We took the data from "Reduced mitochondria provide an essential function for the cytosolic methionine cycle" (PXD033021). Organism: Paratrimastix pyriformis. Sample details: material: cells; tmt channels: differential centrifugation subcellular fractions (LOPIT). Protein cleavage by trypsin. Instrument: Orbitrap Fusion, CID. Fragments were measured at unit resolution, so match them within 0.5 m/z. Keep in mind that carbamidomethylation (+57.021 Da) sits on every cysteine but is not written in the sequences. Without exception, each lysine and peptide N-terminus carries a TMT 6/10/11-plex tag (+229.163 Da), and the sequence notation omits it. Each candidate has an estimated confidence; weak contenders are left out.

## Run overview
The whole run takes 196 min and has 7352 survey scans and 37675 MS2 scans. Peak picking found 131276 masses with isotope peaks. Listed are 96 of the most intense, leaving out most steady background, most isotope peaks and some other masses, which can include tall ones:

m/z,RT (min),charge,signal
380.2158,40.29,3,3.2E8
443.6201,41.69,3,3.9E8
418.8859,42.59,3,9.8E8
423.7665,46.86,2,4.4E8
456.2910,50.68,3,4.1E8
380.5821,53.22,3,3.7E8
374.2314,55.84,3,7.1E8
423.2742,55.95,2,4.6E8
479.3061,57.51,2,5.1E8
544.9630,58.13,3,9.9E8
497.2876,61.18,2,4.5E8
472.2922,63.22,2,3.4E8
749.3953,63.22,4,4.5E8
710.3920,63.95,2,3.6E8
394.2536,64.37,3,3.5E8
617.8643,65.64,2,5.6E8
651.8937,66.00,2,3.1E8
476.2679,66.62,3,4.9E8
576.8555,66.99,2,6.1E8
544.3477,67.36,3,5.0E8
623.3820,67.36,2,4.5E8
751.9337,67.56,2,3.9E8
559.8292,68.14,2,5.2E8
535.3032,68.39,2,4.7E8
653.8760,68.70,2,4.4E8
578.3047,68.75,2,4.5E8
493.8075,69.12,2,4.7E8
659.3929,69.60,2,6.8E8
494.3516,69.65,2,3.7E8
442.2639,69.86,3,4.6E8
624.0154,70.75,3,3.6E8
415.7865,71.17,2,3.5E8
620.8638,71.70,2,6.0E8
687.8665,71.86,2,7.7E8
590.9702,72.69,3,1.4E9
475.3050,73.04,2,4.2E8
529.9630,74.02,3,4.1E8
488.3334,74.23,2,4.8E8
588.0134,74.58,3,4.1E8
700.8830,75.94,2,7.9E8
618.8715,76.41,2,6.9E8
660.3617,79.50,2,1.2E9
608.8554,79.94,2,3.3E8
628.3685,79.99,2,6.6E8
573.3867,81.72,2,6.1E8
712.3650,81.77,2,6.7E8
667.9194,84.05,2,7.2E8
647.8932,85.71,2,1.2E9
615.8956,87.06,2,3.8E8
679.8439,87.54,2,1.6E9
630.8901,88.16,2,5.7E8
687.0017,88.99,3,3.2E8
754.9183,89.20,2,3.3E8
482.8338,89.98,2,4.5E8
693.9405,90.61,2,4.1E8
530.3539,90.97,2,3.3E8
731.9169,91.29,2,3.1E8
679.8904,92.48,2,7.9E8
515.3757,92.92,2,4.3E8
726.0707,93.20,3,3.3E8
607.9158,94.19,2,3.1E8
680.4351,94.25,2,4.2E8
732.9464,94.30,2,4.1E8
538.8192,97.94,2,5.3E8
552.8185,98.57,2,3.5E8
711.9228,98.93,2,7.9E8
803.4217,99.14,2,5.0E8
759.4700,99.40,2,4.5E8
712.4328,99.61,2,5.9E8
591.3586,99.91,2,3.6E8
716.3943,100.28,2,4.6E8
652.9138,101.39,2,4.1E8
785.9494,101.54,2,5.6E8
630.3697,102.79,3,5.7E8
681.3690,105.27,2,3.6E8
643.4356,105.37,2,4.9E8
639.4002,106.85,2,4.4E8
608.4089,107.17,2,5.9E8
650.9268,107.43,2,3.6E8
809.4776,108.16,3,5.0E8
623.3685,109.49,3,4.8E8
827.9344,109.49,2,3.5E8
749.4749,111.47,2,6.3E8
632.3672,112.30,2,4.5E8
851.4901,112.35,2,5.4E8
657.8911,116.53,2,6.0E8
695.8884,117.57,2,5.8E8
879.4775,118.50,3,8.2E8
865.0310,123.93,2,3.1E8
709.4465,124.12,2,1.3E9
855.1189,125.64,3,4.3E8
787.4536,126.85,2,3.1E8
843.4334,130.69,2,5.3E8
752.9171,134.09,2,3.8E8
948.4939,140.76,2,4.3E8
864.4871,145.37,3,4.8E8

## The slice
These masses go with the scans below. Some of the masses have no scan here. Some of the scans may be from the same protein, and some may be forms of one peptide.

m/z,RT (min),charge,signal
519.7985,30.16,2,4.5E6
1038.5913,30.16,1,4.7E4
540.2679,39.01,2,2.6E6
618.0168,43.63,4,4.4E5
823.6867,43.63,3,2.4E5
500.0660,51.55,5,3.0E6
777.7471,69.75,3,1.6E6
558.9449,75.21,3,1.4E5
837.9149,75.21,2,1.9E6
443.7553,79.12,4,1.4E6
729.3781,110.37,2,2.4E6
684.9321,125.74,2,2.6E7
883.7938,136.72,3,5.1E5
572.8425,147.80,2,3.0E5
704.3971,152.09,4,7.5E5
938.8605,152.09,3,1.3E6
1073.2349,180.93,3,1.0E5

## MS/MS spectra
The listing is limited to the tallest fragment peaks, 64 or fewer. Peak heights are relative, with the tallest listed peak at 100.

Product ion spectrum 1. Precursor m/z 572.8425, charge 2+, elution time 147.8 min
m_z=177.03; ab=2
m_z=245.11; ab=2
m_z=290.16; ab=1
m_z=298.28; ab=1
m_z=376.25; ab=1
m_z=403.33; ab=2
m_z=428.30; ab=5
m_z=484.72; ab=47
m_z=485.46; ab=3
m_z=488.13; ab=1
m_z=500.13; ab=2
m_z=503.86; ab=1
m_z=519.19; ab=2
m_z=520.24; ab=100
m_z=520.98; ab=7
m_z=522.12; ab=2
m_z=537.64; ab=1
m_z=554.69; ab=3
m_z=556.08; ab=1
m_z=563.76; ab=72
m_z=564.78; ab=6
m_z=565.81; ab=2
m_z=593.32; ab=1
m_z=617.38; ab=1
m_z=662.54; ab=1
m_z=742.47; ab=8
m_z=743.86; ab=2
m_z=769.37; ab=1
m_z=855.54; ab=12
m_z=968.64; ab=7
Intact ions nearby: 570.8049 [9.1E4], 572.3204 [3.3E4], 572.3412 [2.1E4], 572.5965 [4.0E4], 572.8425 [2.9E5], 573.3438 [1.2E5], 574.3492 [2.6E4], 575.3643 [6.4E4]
Call: NVLGELLAS
Confidence in the match: probable, 85%
Annotated peaks: 177.03 is y2; 290.16 is y3; 563.76 is precursor-H2O++; 742.47 is b5; 855.54 is b6; 968.64 is b7

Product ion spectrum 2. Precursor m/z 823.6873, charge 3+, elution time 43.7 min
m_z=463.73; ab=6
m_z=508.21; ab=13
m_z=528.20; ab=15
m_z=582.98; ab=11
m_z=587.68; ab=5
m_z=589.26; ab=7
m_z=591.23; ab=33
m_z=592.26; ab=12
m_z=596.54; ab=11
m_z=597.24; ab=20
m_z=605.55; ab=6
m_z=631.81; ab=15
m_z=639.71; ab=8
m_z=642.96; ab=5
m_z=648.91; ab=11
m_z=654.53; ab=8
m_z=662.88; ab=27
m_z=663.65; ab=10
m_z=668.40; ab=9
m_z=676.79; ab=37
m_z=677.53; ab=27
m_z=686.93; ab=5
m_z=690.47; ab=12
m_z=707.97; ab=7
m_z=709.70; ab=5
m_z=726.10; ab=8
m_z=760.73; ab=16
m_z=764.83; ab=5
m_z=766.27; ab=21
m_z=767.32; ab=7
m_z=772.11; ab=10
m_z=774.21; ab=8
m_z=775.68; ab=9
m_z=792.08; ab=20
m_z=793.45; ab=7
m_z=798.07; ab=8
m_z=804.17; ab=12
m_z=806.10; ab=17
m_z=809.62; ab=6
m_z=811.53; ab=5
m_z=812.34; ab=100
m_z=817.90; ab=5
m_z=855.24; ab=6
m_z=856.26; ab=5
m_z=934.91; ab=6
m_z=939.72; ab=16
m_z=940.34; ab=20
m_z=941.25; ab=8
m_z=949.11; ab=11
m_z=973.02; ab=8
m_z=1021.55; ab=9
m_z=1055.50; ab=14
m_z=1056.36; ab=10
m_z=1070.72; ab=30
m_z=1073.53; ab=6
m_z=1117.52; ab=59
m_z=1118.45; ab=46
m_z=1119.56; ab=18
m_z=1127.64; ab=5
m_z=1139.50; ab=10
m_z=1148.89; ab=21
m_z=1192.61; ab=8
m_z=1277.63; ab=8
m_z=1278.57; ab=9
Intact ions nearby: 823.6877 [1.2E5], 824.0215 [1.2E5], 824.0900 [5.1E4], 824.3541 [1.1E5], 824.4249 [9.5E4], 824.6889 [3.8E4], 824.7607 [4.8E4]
Call: CAAGHEAEHCPAGWDGACQR
Confidence in the match: probable, 90%
Annotated peaks: 463.73 is b7++; 528.20 is b8++; 589.26 is b4; 591.23 is y5; 592.26 is y5 iso1; 639.71 is y11++; 676.79 is b10++; 707.97 is y12++; 760.73 is b12++; 817.90 is precursor-H2O+++; 855.24 is b6; 1055.50 is b8; 1056.36 is b8 iso1; 1117.52 is y10; 1118.45 is y10 iso1; 1192.61 is b9; 1277.63 is y11

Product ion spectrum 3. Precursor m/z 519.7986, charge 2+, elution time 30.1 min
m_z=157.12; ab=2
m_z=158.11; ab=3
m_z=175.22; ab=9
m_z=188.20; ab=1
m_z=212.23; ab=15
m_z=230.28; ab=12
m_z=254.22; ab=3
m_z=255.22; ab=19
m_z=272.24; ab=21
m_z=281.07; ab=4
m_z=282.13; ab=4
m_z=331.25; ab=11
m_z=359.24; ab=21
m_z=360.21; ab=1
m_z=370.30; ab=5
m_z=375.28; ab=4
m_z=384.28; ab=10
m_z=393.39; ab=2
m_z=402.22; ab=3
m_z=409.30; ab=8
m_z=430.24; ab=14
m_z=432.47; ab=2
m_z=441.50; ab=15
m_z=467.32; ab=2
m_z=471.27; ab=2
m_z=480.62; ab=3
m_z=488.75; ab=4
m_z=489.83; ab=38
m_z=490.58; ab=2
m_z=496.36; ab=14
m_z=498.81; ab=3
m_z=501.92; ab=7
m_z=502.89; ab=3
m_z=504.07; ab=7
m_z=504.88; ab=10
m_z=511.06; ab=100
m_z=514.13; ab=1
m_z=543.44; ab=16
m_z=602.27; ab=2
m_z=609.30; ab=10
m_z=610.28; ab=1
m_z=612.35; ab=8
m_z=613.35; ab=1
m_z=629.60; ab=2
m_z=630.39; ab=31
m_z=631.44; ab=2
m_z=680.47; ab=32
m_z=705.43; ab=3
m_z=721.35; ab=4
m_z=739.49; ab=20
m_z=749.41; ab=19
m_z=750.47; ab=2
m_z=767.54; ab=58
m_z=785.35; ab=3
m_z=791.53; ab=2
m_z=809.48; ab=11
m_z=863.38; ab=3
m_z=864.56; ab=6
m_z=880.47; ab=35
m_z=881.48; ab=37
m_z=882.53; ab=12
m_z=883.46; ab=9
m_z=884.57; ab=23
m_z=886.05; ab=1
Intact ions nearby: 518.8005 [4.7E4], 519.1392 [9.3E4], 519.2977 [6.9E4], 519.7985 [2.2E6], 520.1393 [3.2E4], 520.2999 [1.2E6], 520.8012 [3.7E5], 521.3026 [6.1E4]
Call: EALSHPR
Confidence in the match: confident, 99%
Annotated peaks: 157.12 is y1-H2O; 158.11 is y1-NH3; 175.22 is y1; 254.22 is y2-H2O; 255.22 is y2-NH3; 272.24 is y2; 331.25 is a1; 359.24 is b1; 360.21 is b1 iso1; 384.28 is b5++; 402.22 is a2; 409.30 is y3; 430.24 is b2; 496.36 is y4; 511.06 is precursor-H2O++; 543.44 is b3; 609.30 is y5; 610.28 is y5 iso1; 612.35 is b4-H2O; 630.39 is b4; 631.44 is b4 iso1; 680.47 is y6; 739.49 is a5; 749.41 is b5-H2O; 750.47 is b5-H2O iso1; 767.54 is b5; 864.56 is b6

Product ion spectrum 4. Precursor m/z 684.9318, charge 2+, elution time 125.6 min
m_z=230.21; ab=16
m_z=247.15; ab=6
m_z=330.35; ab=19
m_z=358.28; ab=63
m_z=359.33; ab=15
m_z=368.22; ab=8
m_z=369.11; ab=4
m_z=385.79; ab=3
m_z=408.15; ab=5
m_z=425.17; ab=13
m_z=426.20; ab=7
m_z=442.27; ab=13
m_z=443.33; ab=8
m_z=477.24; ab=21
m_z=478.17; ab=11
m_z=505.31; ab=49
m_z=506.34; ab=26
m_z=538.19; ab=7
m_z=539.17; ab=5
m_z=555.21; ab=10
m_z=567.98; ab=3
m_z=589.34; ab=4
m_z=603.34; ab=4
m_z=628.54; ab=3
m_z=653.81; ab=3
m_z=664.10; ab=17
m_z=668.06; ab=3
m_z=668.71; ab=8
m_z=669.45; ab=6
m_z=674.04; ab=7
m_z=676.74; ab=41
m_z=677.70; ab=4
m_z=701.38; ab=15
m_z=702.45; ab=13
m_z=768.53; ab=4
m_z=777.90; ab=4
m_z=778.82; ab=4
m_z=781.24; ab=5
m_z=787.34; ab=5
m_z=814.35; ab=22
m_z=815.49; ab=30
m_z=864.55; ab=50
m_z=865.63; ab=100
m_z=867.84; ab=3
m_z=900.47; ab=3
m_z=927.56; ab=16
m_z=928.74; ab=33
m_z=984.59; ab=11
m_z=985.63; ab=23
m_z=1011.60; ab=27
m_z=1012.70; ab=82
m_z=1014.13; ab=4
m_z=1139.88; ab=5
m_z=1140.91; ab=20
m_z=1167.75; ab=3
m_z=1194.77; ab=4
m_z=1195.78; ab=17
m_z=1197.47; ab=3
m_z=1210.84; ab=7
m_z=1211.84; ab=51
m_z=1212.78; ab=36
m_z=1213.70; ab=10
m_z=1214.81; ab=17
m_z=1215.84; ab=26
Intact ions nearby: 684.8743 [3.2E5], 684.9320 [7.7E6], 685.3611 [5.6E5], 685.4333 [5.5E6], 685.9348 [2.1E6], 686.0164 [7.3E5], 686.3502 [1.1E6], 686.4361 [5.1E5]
Call: QFPVLLGPIR
Confidence in the match: confident, 99%
Annotated peaks: 330.35 is a1; 358.28 is b1; 359.33 is b1 iso1; 368.22 is y3-NH3; 425.17 is y4-NH3; 442.27 is y4; 477.24 is a2; 505.31 is b2; 555.21 is y5; 676.74 is precursor-NH3++; 701.38 is b4; 814.35 is b5; 864.55 is y8; 927.56 is b6; 984.59 is b7; 1011.60 is y9; 1194.77 is b9

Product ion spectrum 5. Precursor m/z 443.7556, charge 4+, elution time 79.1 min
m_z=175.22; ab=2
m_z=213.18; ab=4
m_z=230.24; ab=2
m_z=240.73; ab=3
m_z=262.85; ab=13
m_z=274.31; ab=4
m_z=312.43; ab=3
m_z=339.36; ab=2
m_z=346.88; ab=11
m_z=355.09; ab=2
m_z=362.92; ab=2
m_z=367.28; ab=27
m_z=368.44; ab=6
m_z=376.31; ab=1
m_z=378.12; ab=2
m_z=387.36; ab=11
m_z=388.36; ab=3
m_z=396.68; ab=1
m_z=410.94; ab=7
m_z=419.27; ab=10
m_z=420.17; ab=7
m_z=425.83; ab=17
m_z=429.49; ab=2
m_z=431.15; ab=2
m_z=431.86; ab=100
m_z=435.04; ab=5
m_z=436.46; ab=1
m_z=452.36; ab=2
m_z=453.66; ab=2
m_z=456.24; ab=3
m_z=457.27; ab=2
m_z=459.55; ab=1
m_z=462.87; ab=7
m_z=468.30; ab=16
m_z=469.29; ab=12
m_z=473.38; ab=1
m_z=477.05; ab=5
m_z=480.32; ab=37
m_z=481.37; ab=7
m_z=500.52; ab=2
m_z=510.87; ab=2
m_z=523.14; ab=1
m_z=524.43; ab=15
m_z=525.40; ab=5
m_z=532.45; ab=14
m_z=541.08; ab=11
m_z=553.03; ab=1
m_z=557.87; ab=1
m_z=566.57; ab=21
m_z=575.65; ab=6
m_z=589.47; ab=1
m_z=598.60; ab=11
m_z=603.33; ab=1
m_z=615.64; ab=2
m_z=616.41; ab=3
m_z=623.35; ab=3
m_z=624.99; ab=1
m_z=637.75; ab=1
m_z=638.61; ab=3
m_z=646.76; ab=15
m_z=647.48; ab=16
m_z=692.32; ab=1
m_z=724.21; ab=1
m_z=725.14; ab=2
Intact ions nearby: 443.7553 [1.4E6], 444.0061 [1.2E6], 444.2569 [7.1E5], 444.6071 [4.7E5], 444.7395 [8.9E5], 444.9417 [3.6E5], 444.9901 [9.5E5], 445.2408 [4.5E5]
Call: HLPDQDLTVHLVR
Confidence in the match: confident, 99%
Annotated peaks: 175.22 is y1; 262.85 is y4++; 274.31 is y2; 339.36 is a1; 346.88 is b4++; 362.92 is y6++; 367.28 is b1; 368.44 is b1 iso1; 387.36 is y3; 388.36 is y3 iso1; 419.27 is y7++; 431.86 is y11+++; 477.05 is y8++; 480.32 is b2; 481.37 is b2 iso1; 524.43 is y4; 525.40 is y4 iso1; 541.08 is y9++; 566.57 is b8-H2O++; 598.60 is y10++; 623.35 is y5; 646.76 is y11++

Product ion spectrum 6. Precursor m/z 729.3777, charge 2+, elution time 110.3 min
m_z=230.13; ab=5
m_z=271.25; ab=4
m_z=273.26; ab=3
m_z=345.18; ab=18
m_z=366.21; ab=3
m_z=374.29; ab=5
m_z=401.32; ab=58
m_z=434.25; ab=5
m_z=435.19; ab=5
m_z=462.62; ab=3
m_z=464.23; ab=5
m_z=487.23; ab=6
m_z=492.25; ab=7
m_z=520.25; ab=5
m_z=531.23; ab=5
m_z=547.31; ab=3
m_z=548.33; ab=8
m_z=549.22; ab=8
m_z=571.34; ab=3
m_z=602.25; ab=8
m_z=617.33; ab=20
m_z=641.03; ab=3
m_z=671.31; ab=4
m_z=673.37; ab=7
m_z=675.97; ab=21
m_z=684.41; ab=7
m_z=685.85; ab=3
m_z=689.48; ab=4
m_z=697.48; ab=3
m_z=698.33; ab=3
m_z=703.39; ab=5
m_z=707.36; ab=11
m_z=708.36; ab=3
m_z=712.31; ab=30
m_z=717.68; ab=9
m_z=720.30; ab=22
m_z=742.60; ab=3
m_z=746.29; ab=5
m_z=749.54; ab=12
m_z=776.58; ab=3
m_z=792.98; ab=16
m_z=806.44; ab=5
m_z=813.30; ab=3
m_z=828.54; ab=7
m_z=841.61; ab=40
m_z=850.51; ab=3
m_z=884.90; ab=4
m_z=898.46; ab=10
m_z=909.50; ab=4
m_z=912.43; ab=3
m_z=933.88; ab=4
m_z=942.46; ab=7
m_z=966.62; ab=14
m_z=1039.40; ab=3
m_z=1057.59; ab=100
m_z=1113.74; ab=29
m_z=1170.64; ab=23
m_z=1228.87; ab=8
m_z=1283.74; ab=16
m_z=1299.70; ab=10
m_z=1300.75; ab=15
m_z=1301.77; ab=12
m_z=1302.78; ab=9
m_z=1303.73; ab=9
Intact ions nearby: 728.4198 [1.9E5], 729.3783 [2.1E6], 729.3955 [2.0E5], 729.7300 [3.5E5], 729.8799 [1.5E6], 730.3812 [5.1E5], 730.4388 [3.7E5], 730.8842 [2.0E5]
Call: DFGYETDLLR
Confidence in the match: confident, 99%
Annotated peaks: 271.25 is y2-NH3; 345.18 is b1; 401.32 is y3; 464.23 is a2; 492.25 is b2; 531.23 is b3-H2O; 548.33 is y9-H2O++; 549.22 is b3; 617.33 is y5; 684.41 is a4; 712.31 is b4; 720.30 is precursor-H2O++; 841.61 is b5; 909.50 is y7; 942.46 is b6; 966.62 is y8; 1039.40 is b7-H2O; 1057.59 is b7; 1113.74 is y9; 1170.64 is b8; 1283.74 is b9

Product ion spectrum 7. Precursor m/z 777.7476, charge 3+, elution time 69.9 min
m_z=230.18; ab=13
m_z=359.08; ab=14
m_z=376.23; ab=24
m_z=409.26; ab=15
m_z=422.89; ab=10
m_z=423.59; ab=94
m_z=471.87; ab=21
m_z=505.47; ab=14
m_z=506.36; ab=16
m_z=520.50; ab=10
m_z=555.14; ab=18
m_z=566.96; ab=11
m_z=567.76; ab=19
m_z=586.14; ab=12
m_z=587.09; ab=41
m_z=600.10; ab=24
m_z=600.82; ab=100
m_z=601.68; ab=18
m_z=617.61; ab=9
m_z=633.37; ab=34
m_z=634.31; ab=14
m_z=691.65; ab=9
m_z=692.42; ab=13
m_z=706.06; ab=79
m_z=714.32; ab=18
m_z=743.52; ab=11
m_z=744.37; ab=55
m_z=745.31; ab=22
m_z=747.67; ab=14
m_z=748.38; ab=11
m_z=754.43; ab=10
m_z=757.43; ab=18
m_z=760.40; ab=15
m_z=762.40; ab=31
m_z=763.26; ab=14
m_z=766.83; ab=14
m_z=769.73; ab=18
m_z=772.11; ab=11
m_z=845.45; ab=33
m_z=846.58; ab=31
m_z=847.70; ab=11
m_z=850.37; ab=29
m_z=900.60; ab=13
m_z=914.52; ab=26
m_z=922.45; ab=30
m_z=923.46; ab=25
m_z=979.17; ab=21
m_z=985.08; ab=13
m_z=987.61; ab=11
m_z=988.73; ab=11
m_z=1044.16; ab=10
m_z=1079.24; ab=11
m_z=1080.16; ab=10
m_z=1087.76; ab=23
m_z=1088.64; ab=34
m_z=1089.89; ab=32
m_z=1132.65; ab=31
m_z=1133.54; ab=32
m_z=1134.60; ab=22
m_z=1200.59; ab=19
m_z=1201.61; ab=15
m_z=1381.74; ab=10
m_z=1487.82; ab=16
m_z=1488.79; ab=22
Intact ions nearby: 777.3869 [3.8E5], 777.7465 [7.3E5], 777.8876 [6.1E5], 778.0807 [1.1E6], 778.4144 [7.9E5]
Call: EKEPPCPLCEQEK
Confidence in the match: confident, 99%
Annotated peaks: 359.08 is b1 or b2++; 376.23 is y1; 423.59 is b3++; 471.87 is b4++; 520.50 is b5++; 566.96 is y7++; 600.82 is b6++; 633.37 is y3; 634.31 is y3 iso1; 762.40 is y4; 763.26 is y4 iso1; 772.11 is precursor-H2O+++; 845.45 is b3; 850.37 is b10++; 922.45 is y5; 1132.65 is y7

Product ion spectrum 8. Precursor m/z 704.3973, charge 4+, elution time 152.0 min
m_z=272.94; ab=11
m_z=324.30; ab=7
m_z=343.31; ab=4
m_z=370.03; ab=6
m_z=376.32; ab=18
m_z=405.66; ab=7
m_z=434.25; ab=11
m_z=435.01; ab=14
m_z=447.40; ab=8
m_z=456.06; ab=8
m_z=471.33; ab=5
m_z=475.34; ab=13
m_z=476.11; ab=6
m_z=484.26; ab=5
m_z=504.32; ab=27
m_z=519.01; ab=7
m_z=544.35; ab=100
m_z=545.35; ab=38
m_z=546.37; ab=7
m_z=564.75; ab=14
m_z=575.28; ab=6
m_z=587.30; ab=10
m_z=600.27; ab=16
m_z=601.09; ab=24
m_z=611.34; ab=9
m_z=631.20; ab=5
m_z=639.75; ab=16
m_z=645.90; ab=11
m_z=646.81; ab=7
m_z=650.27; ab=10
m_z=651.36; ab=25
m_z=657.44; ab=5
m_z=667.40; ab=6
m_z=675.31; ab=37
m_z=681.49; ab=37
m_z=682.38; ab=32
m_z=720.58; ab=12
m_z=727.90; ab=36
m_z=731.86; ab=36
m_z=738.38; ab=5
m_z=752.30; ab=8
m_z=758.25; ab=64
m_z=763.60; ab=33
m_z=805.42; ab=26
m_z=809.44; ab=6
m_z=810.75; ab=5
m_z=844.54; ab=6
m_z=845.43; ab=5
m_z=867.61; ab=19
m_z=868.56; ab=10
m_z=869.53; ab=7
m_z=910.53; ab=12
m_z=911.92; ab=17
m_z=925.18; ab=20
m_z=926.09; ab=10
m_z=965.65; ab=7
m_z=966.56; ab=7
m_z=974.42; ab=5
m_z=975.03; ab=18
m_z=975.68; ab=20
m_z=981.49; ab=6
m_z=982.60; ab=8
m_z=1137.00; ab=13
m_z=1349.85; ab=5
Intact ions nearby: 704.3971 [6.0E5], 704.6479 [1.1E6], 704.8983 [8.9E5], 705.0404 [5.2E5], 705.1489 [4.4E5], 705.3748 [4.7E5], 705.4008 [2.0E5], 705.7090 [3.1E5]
Call: GALPVAATGCYAPENFVPLLPAK
Confidence in the match: confident, 99%
Annotated peaks: 272.94 is y3++; 376.32 is y1; 434.25 is y6++; 447.40 is y2; 456.06 is b8++; 471.33 is b3; 544.35 is y3; 545.35 is y3 iso1; 645.90 is b11++; 657.44 is y4; 667.40 is b5; 681.49 is b12++; 720.58 is b6-H2O; 727.90 is y11++; 738.38 is b6; 809.44 is b7; 844.54 is y13++; 867.61 is y6; 868.56 is y6 iso1; 910.53 is b8; 925.18 is b16++; 965.65 is b17-H2O++; 974.42 is b17++

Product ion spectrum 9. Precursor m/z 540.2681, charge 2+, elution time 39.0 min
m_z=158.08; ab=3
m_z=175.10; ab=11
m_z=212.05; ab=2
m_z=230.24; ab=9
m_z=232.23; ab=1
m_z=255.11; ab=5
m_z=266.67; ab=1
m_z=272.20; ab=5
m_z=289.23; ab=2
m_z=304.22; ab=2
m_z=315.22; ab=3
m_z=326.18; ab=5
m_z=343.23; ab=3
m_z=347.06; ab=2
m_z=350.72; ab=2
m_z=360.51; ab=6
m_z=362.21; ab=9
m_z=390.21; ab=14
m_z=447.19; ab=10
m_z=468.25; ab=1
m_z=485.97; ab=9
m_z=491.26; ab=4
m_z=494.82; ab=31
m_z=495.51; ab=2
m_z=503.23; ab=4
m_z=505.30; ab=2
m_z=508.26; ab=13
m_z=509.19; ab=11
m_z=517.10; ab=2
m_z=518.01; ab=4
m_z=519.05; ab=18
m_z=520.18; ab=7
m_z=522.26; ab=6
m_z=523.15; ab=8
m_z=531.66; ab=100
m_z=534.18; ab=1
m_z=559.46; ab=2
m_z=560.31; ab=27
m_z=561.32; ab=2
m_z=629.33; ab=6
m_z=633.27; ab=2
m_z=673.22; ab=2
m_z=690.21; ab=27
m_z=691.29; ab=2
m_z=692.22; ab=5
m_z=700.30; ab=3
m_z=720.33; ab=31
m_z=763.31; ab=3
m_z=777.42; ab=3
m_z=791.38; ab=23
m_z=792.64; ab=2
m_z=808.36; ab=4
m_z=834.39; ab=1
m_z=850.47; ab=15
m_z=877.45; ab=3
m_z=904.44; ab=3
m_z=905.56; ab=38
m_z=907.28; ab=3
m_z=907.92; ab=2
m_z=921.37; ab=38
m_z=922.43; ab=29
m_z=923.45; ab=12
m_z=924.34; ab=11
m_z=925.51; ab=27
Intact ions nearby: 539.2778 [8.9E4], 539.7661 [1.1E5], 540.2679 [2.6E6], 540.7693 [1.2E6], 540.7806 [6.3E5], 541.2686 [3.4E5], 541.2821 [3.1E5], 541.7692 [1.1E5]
Call: CGLCANR
Confidence in the match: confident, 99%
Annotated peaks: 158.08 is y1-NH3; 175.10 is y1; 272.20 is y2-NH3; 289.23 is y2; 343.23 is y3-NH3; 362.21 is a1; 390.21 is b1; 447.19 is b2; 503.23 is y4-NH3; 531.66 is precursor-H2O++; 560.31 is b3; 561.32 is b3 iso1; 633.27 is y5; 690.21 is y6; 691.29 is y6 iso1; 720.33 is b4; 791.38 is b5; 877.45 is a6; 905.56 is b6

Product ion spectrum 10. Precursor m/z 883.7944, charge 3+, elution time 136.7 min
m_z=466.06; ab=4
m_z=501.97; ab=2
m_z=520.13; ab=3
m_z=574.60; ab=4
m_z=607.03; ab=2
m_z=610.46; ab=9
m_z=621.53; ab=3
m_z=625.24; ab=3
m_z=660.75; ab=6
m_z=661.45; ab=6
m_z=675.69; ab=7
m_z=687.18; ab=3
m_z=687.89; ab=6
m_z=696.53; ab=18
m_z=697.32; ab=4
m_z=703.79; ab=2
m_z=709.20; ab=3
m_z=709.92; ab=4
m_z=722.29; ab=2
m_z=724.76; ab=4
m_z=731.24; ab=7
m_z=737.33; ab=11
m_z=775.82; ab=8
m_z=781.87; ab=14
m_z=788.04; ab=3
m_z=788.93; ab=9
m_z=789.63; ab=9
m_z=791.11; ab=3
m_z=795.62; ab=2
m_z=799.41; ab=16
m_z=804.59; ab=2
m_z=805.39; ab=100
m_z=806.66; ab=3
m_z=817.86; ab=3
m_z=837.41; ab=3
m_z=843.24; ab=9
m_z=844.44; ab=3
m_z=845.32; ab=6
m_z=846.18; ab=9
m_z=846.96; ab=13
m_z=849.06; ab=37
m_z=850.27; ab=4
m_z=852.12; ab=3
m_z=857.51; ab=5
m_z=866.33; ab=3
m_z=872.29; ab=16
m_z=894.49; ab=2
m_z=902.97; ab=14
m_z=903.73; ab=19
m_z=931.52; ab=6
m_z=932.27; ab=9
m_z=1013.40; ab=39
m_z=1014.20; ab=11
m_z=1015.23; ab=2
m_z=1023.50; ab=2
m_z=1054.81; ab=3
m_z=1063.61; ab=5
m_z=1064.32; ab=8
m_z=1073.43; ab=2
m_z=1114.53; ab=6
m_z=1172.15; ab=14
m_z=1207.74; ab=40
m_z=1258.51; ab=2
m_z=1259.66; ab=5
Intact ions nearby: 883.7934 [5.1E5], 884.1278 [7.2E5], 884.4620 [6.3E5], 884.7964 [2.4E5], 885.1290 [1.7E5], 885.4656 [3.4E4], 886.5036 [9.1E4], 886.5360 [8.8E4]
Call: KPVFAFATAGQDLGYTTDAMS
Confidence in the match: confident, 99%
Annotated peaks: 610.46 is b7++; 625.24 is y6; 696.53 is b9++; 788.93 is b11++; 845.32 is y8; 846.96 is b12++; 902.97 is b13++; 931.52 is b14++; 1013.40 is b15++; 1063.61 is b16++; 1073.43 is y10; 1258.51 is y12

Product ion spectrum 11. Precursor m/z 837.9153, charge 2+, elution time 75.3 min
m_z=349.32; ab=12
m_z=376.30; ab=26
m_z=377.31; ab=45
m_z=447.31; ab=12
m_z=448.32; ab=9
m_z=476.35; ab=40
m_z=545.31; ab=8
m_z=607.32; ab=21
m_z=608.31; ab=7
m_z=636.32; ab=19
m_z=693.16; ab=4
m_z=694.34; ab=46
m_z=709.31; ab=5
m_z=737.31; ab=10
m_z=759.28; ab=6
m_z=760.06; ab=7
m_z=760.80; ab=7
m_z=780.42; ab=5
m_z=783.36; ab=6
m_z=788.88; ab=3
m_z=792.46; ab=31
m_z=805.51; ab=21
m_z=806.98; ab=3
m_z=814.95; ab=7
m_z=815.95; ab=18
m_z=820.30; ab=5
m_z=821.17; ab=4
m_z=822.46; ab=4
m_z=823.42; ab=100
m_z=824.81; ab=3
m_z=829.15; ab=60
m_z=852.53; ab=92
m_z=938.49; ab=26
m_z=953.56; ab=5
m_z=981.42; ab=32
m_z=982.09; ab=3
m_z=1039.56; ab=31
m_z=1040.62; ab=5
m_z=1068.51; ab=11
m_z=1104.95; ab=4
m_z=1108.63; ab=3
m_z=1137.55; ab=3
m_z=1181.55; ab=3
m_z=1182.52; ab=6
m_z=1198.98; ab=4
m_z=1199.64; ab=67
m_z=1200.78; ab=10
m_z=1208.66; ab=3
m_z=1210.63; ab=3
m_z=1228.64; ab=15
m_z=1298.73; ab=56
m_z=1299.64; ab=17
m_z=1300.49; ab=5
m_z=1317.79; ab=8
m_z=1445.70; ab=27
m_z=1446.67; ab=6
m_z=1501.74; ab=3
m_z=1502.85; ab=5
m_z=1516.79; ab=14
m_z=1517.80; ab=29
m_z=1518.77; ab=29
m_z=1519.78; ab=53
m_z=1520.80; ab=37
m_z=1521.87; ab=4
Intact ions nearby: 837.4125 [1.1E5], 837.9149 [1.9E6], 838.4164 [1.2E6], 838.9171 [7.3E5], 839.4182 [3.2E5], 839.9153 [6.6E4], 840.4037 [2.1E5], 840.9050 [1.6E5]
Call: FVCTDESCAK
Confidence in the match: confident, 99%
Annotated peaks: 349.32 is a1; 376.30 is y1; 377.31 is b1; 447.31 is y2; 476.35 is b2; 607.32 is y3; 636.32 is b3; 694.34 is y4; 709.31 is a4; 737.31 is b4; 805.51 is y5-H2O; 823.42 is y5; 829.15 is precursor-H2O++; 852.53 is b5; 938.49 is y6; 953.56 is a6; 981.42 is b6; 1039.56 is y7; 1068.51 is b7; 1181.55 is y8-H2O; 1182.52 is y8-NH3; 1199.64 is y8; 1200.78 is y8 iso1; 1210.63 is b8-H2O; 1228.64 is b8; 1298.73 is y9

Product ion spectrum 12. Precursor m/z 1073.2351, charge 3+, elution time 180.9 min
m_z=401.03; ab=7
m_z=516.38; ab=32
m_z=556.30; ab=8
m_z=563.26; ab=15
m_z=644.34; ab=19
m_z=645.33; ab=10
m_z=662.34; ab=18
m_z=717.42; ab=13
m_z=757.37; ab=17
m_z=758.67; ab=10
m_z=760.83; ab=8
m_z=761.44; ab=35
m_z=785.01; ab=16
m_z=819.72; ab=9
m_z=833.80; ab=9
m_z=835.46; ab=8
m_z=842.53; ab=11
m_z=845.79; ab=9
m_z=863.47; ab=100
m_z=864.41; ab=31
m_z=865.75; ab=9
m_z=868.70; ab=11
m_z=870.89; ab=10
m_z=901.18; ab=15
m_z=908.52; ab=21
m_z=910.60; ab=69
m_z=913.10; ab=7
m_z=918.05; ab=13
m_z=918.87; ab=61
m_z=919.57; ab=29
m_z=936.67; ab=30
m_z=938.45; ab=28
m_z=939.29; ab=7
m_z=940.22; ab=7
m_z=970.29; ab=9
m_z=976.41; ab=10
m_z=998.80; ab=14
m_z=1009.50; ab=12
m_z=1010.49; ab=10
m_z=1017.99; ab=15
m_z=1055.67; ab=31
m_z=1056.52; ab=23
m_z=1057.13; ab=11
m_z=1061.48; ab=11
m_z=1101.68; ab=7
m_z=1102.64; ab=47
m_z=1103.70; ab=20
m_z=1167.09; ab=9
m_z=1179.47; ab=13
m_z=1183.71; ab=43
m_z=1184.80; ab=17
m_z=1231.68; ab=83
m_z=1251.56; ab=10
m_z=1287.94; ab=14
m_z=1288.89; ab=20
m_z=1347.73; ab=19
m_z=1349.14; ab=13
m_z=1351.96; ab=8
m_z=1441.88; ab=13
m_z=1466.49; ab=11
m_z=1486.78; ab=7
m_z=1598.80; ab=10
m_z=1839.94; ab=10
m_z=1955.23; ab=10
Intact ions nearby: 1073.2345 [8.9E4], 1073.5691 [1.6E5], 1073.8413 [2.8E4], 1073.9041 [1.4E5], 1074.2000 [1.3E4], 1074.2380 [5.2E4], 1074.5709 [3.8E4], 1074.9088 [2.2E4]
Call: GPDGPPIPAAPLEGCAAAYGAGQLLQDLLR
Confidence in the match: probable, 90%
Annotated peaks: 516.38 is y4; 556.30 is b4; 644.34 is y5; 757.37 is y6; 863.47 is b7; 864.41 is b7 iso1; 865.75 is b16++; 901.18 is b17++; 936.67 is b18++; 1017.99 is b19++; 1055.67 is y9; 1056.52 is y9 iso1; 1101.68 is b22-H2O++; 1102.64 is b10; 1103.70 is b10 iso1; 1183.71 is y11; 1184.80 is y11 iso1; 1287.94 is b25++; 1351.96 is b26++; 1441.88 is b13; 1466.49 is y29++

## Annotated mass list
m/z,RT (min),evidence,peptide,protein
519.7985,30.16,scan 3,EALSHPR,Flavodoxin-ferredoxin fusion protein (A0ABQ8UFS8)
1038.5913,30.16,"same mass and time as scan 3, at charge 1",EALSHPR,Flavodoxin-ferredoxin fusion protein (A0ABQ8UFS8)
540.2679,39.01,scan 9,CGLCANR,Flavodoxin-ferredoxin fusion protein (A0ABQ8UFS8)
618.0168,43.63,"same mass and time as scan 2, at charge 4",CAAGHEAEHCPAGWDGACQR,Trehalose-phosphatase TPS2 (A0ABQ8UB41)
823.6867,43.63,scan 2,CAAGHEAEHCPAGWDGACQR,Trehalose-phosphatase TPS2 (A0ABQ8UB41)
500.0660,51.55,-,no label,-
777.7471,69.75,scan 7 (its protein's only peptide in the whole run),EKEPPCPLCEQEK,Uncharacterized protein (A0ABQ8UP75) (rests on one peptide)
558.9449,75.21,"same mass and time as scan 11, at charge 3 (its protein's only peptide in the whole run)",FVCTDESCAK,Zinc finger protein (A0ABQ8UDX1) (rests on one peptide)
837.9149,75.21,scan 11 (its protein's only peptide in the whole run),FVCTDESCAK,Zinc finger protein (A0ABQ8UDX1) (rests on one peptide)
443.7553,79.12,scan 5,HLPDQDLTVHLVR,Trehalose-phosphatase TPS2 (A0ABQ8UB41)
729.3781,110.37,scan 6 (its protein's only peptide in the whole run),DFGYETDLLR,RNA-binding protein Luc7 2 (A0ABQ8UTZ1) (rests on one peptide)
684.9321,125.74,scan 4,QFPVLLGPIR,Flavodoxin-ferredoxin fusion protein (A0ABQ8UFS8)
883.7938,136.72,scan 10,KPVFAFATAGQDLGYTTDAMS,Flavodoxin-ferredoxin fusion protein (A0ABQ8UFS8)
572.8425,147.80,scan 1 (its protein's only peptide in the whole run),NVLGELLAS,Uncharacterized protein (A0ABQ8UJN3) (rests on one peptide)
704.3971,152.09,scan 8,GALPVAATGCYAPENFVPLLPAK,Flavodoxin-ferredoxin fusion protein (A0ABQ8UFS8)
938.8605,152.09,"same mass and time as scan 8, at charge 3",GALPVAATGCYAPENFVPLLPAK,Flavodoxin-ferredoxin fusion protein (A0ABQ8UFS8)
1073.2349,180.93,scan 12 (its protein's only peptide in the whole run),GPDGPPIPAAPLEGCAAAYGAGQLLQDLLR,GPI transamidase component PIG-T (A0ABQ8ULI0) (rests on one peptide)

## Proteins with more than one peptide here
- Scans 2 and 5: 2 peptides of Trehalose-phosphatase TPS2 (PAPYR_8260, A0ABQ8UB41). These scans cover residues 57-69 and 272-291 of its 300 residues.
- Scans 3, 4, 8, 9 and 10: 5 peptides of Flavodoxin-ferredoxin fusion protein (PAPYR_13542, A0ABQ8UFS8). These scans cover residues 89-109, 116-138, 187-196, 205-211 and 246-252 of its 322 residues.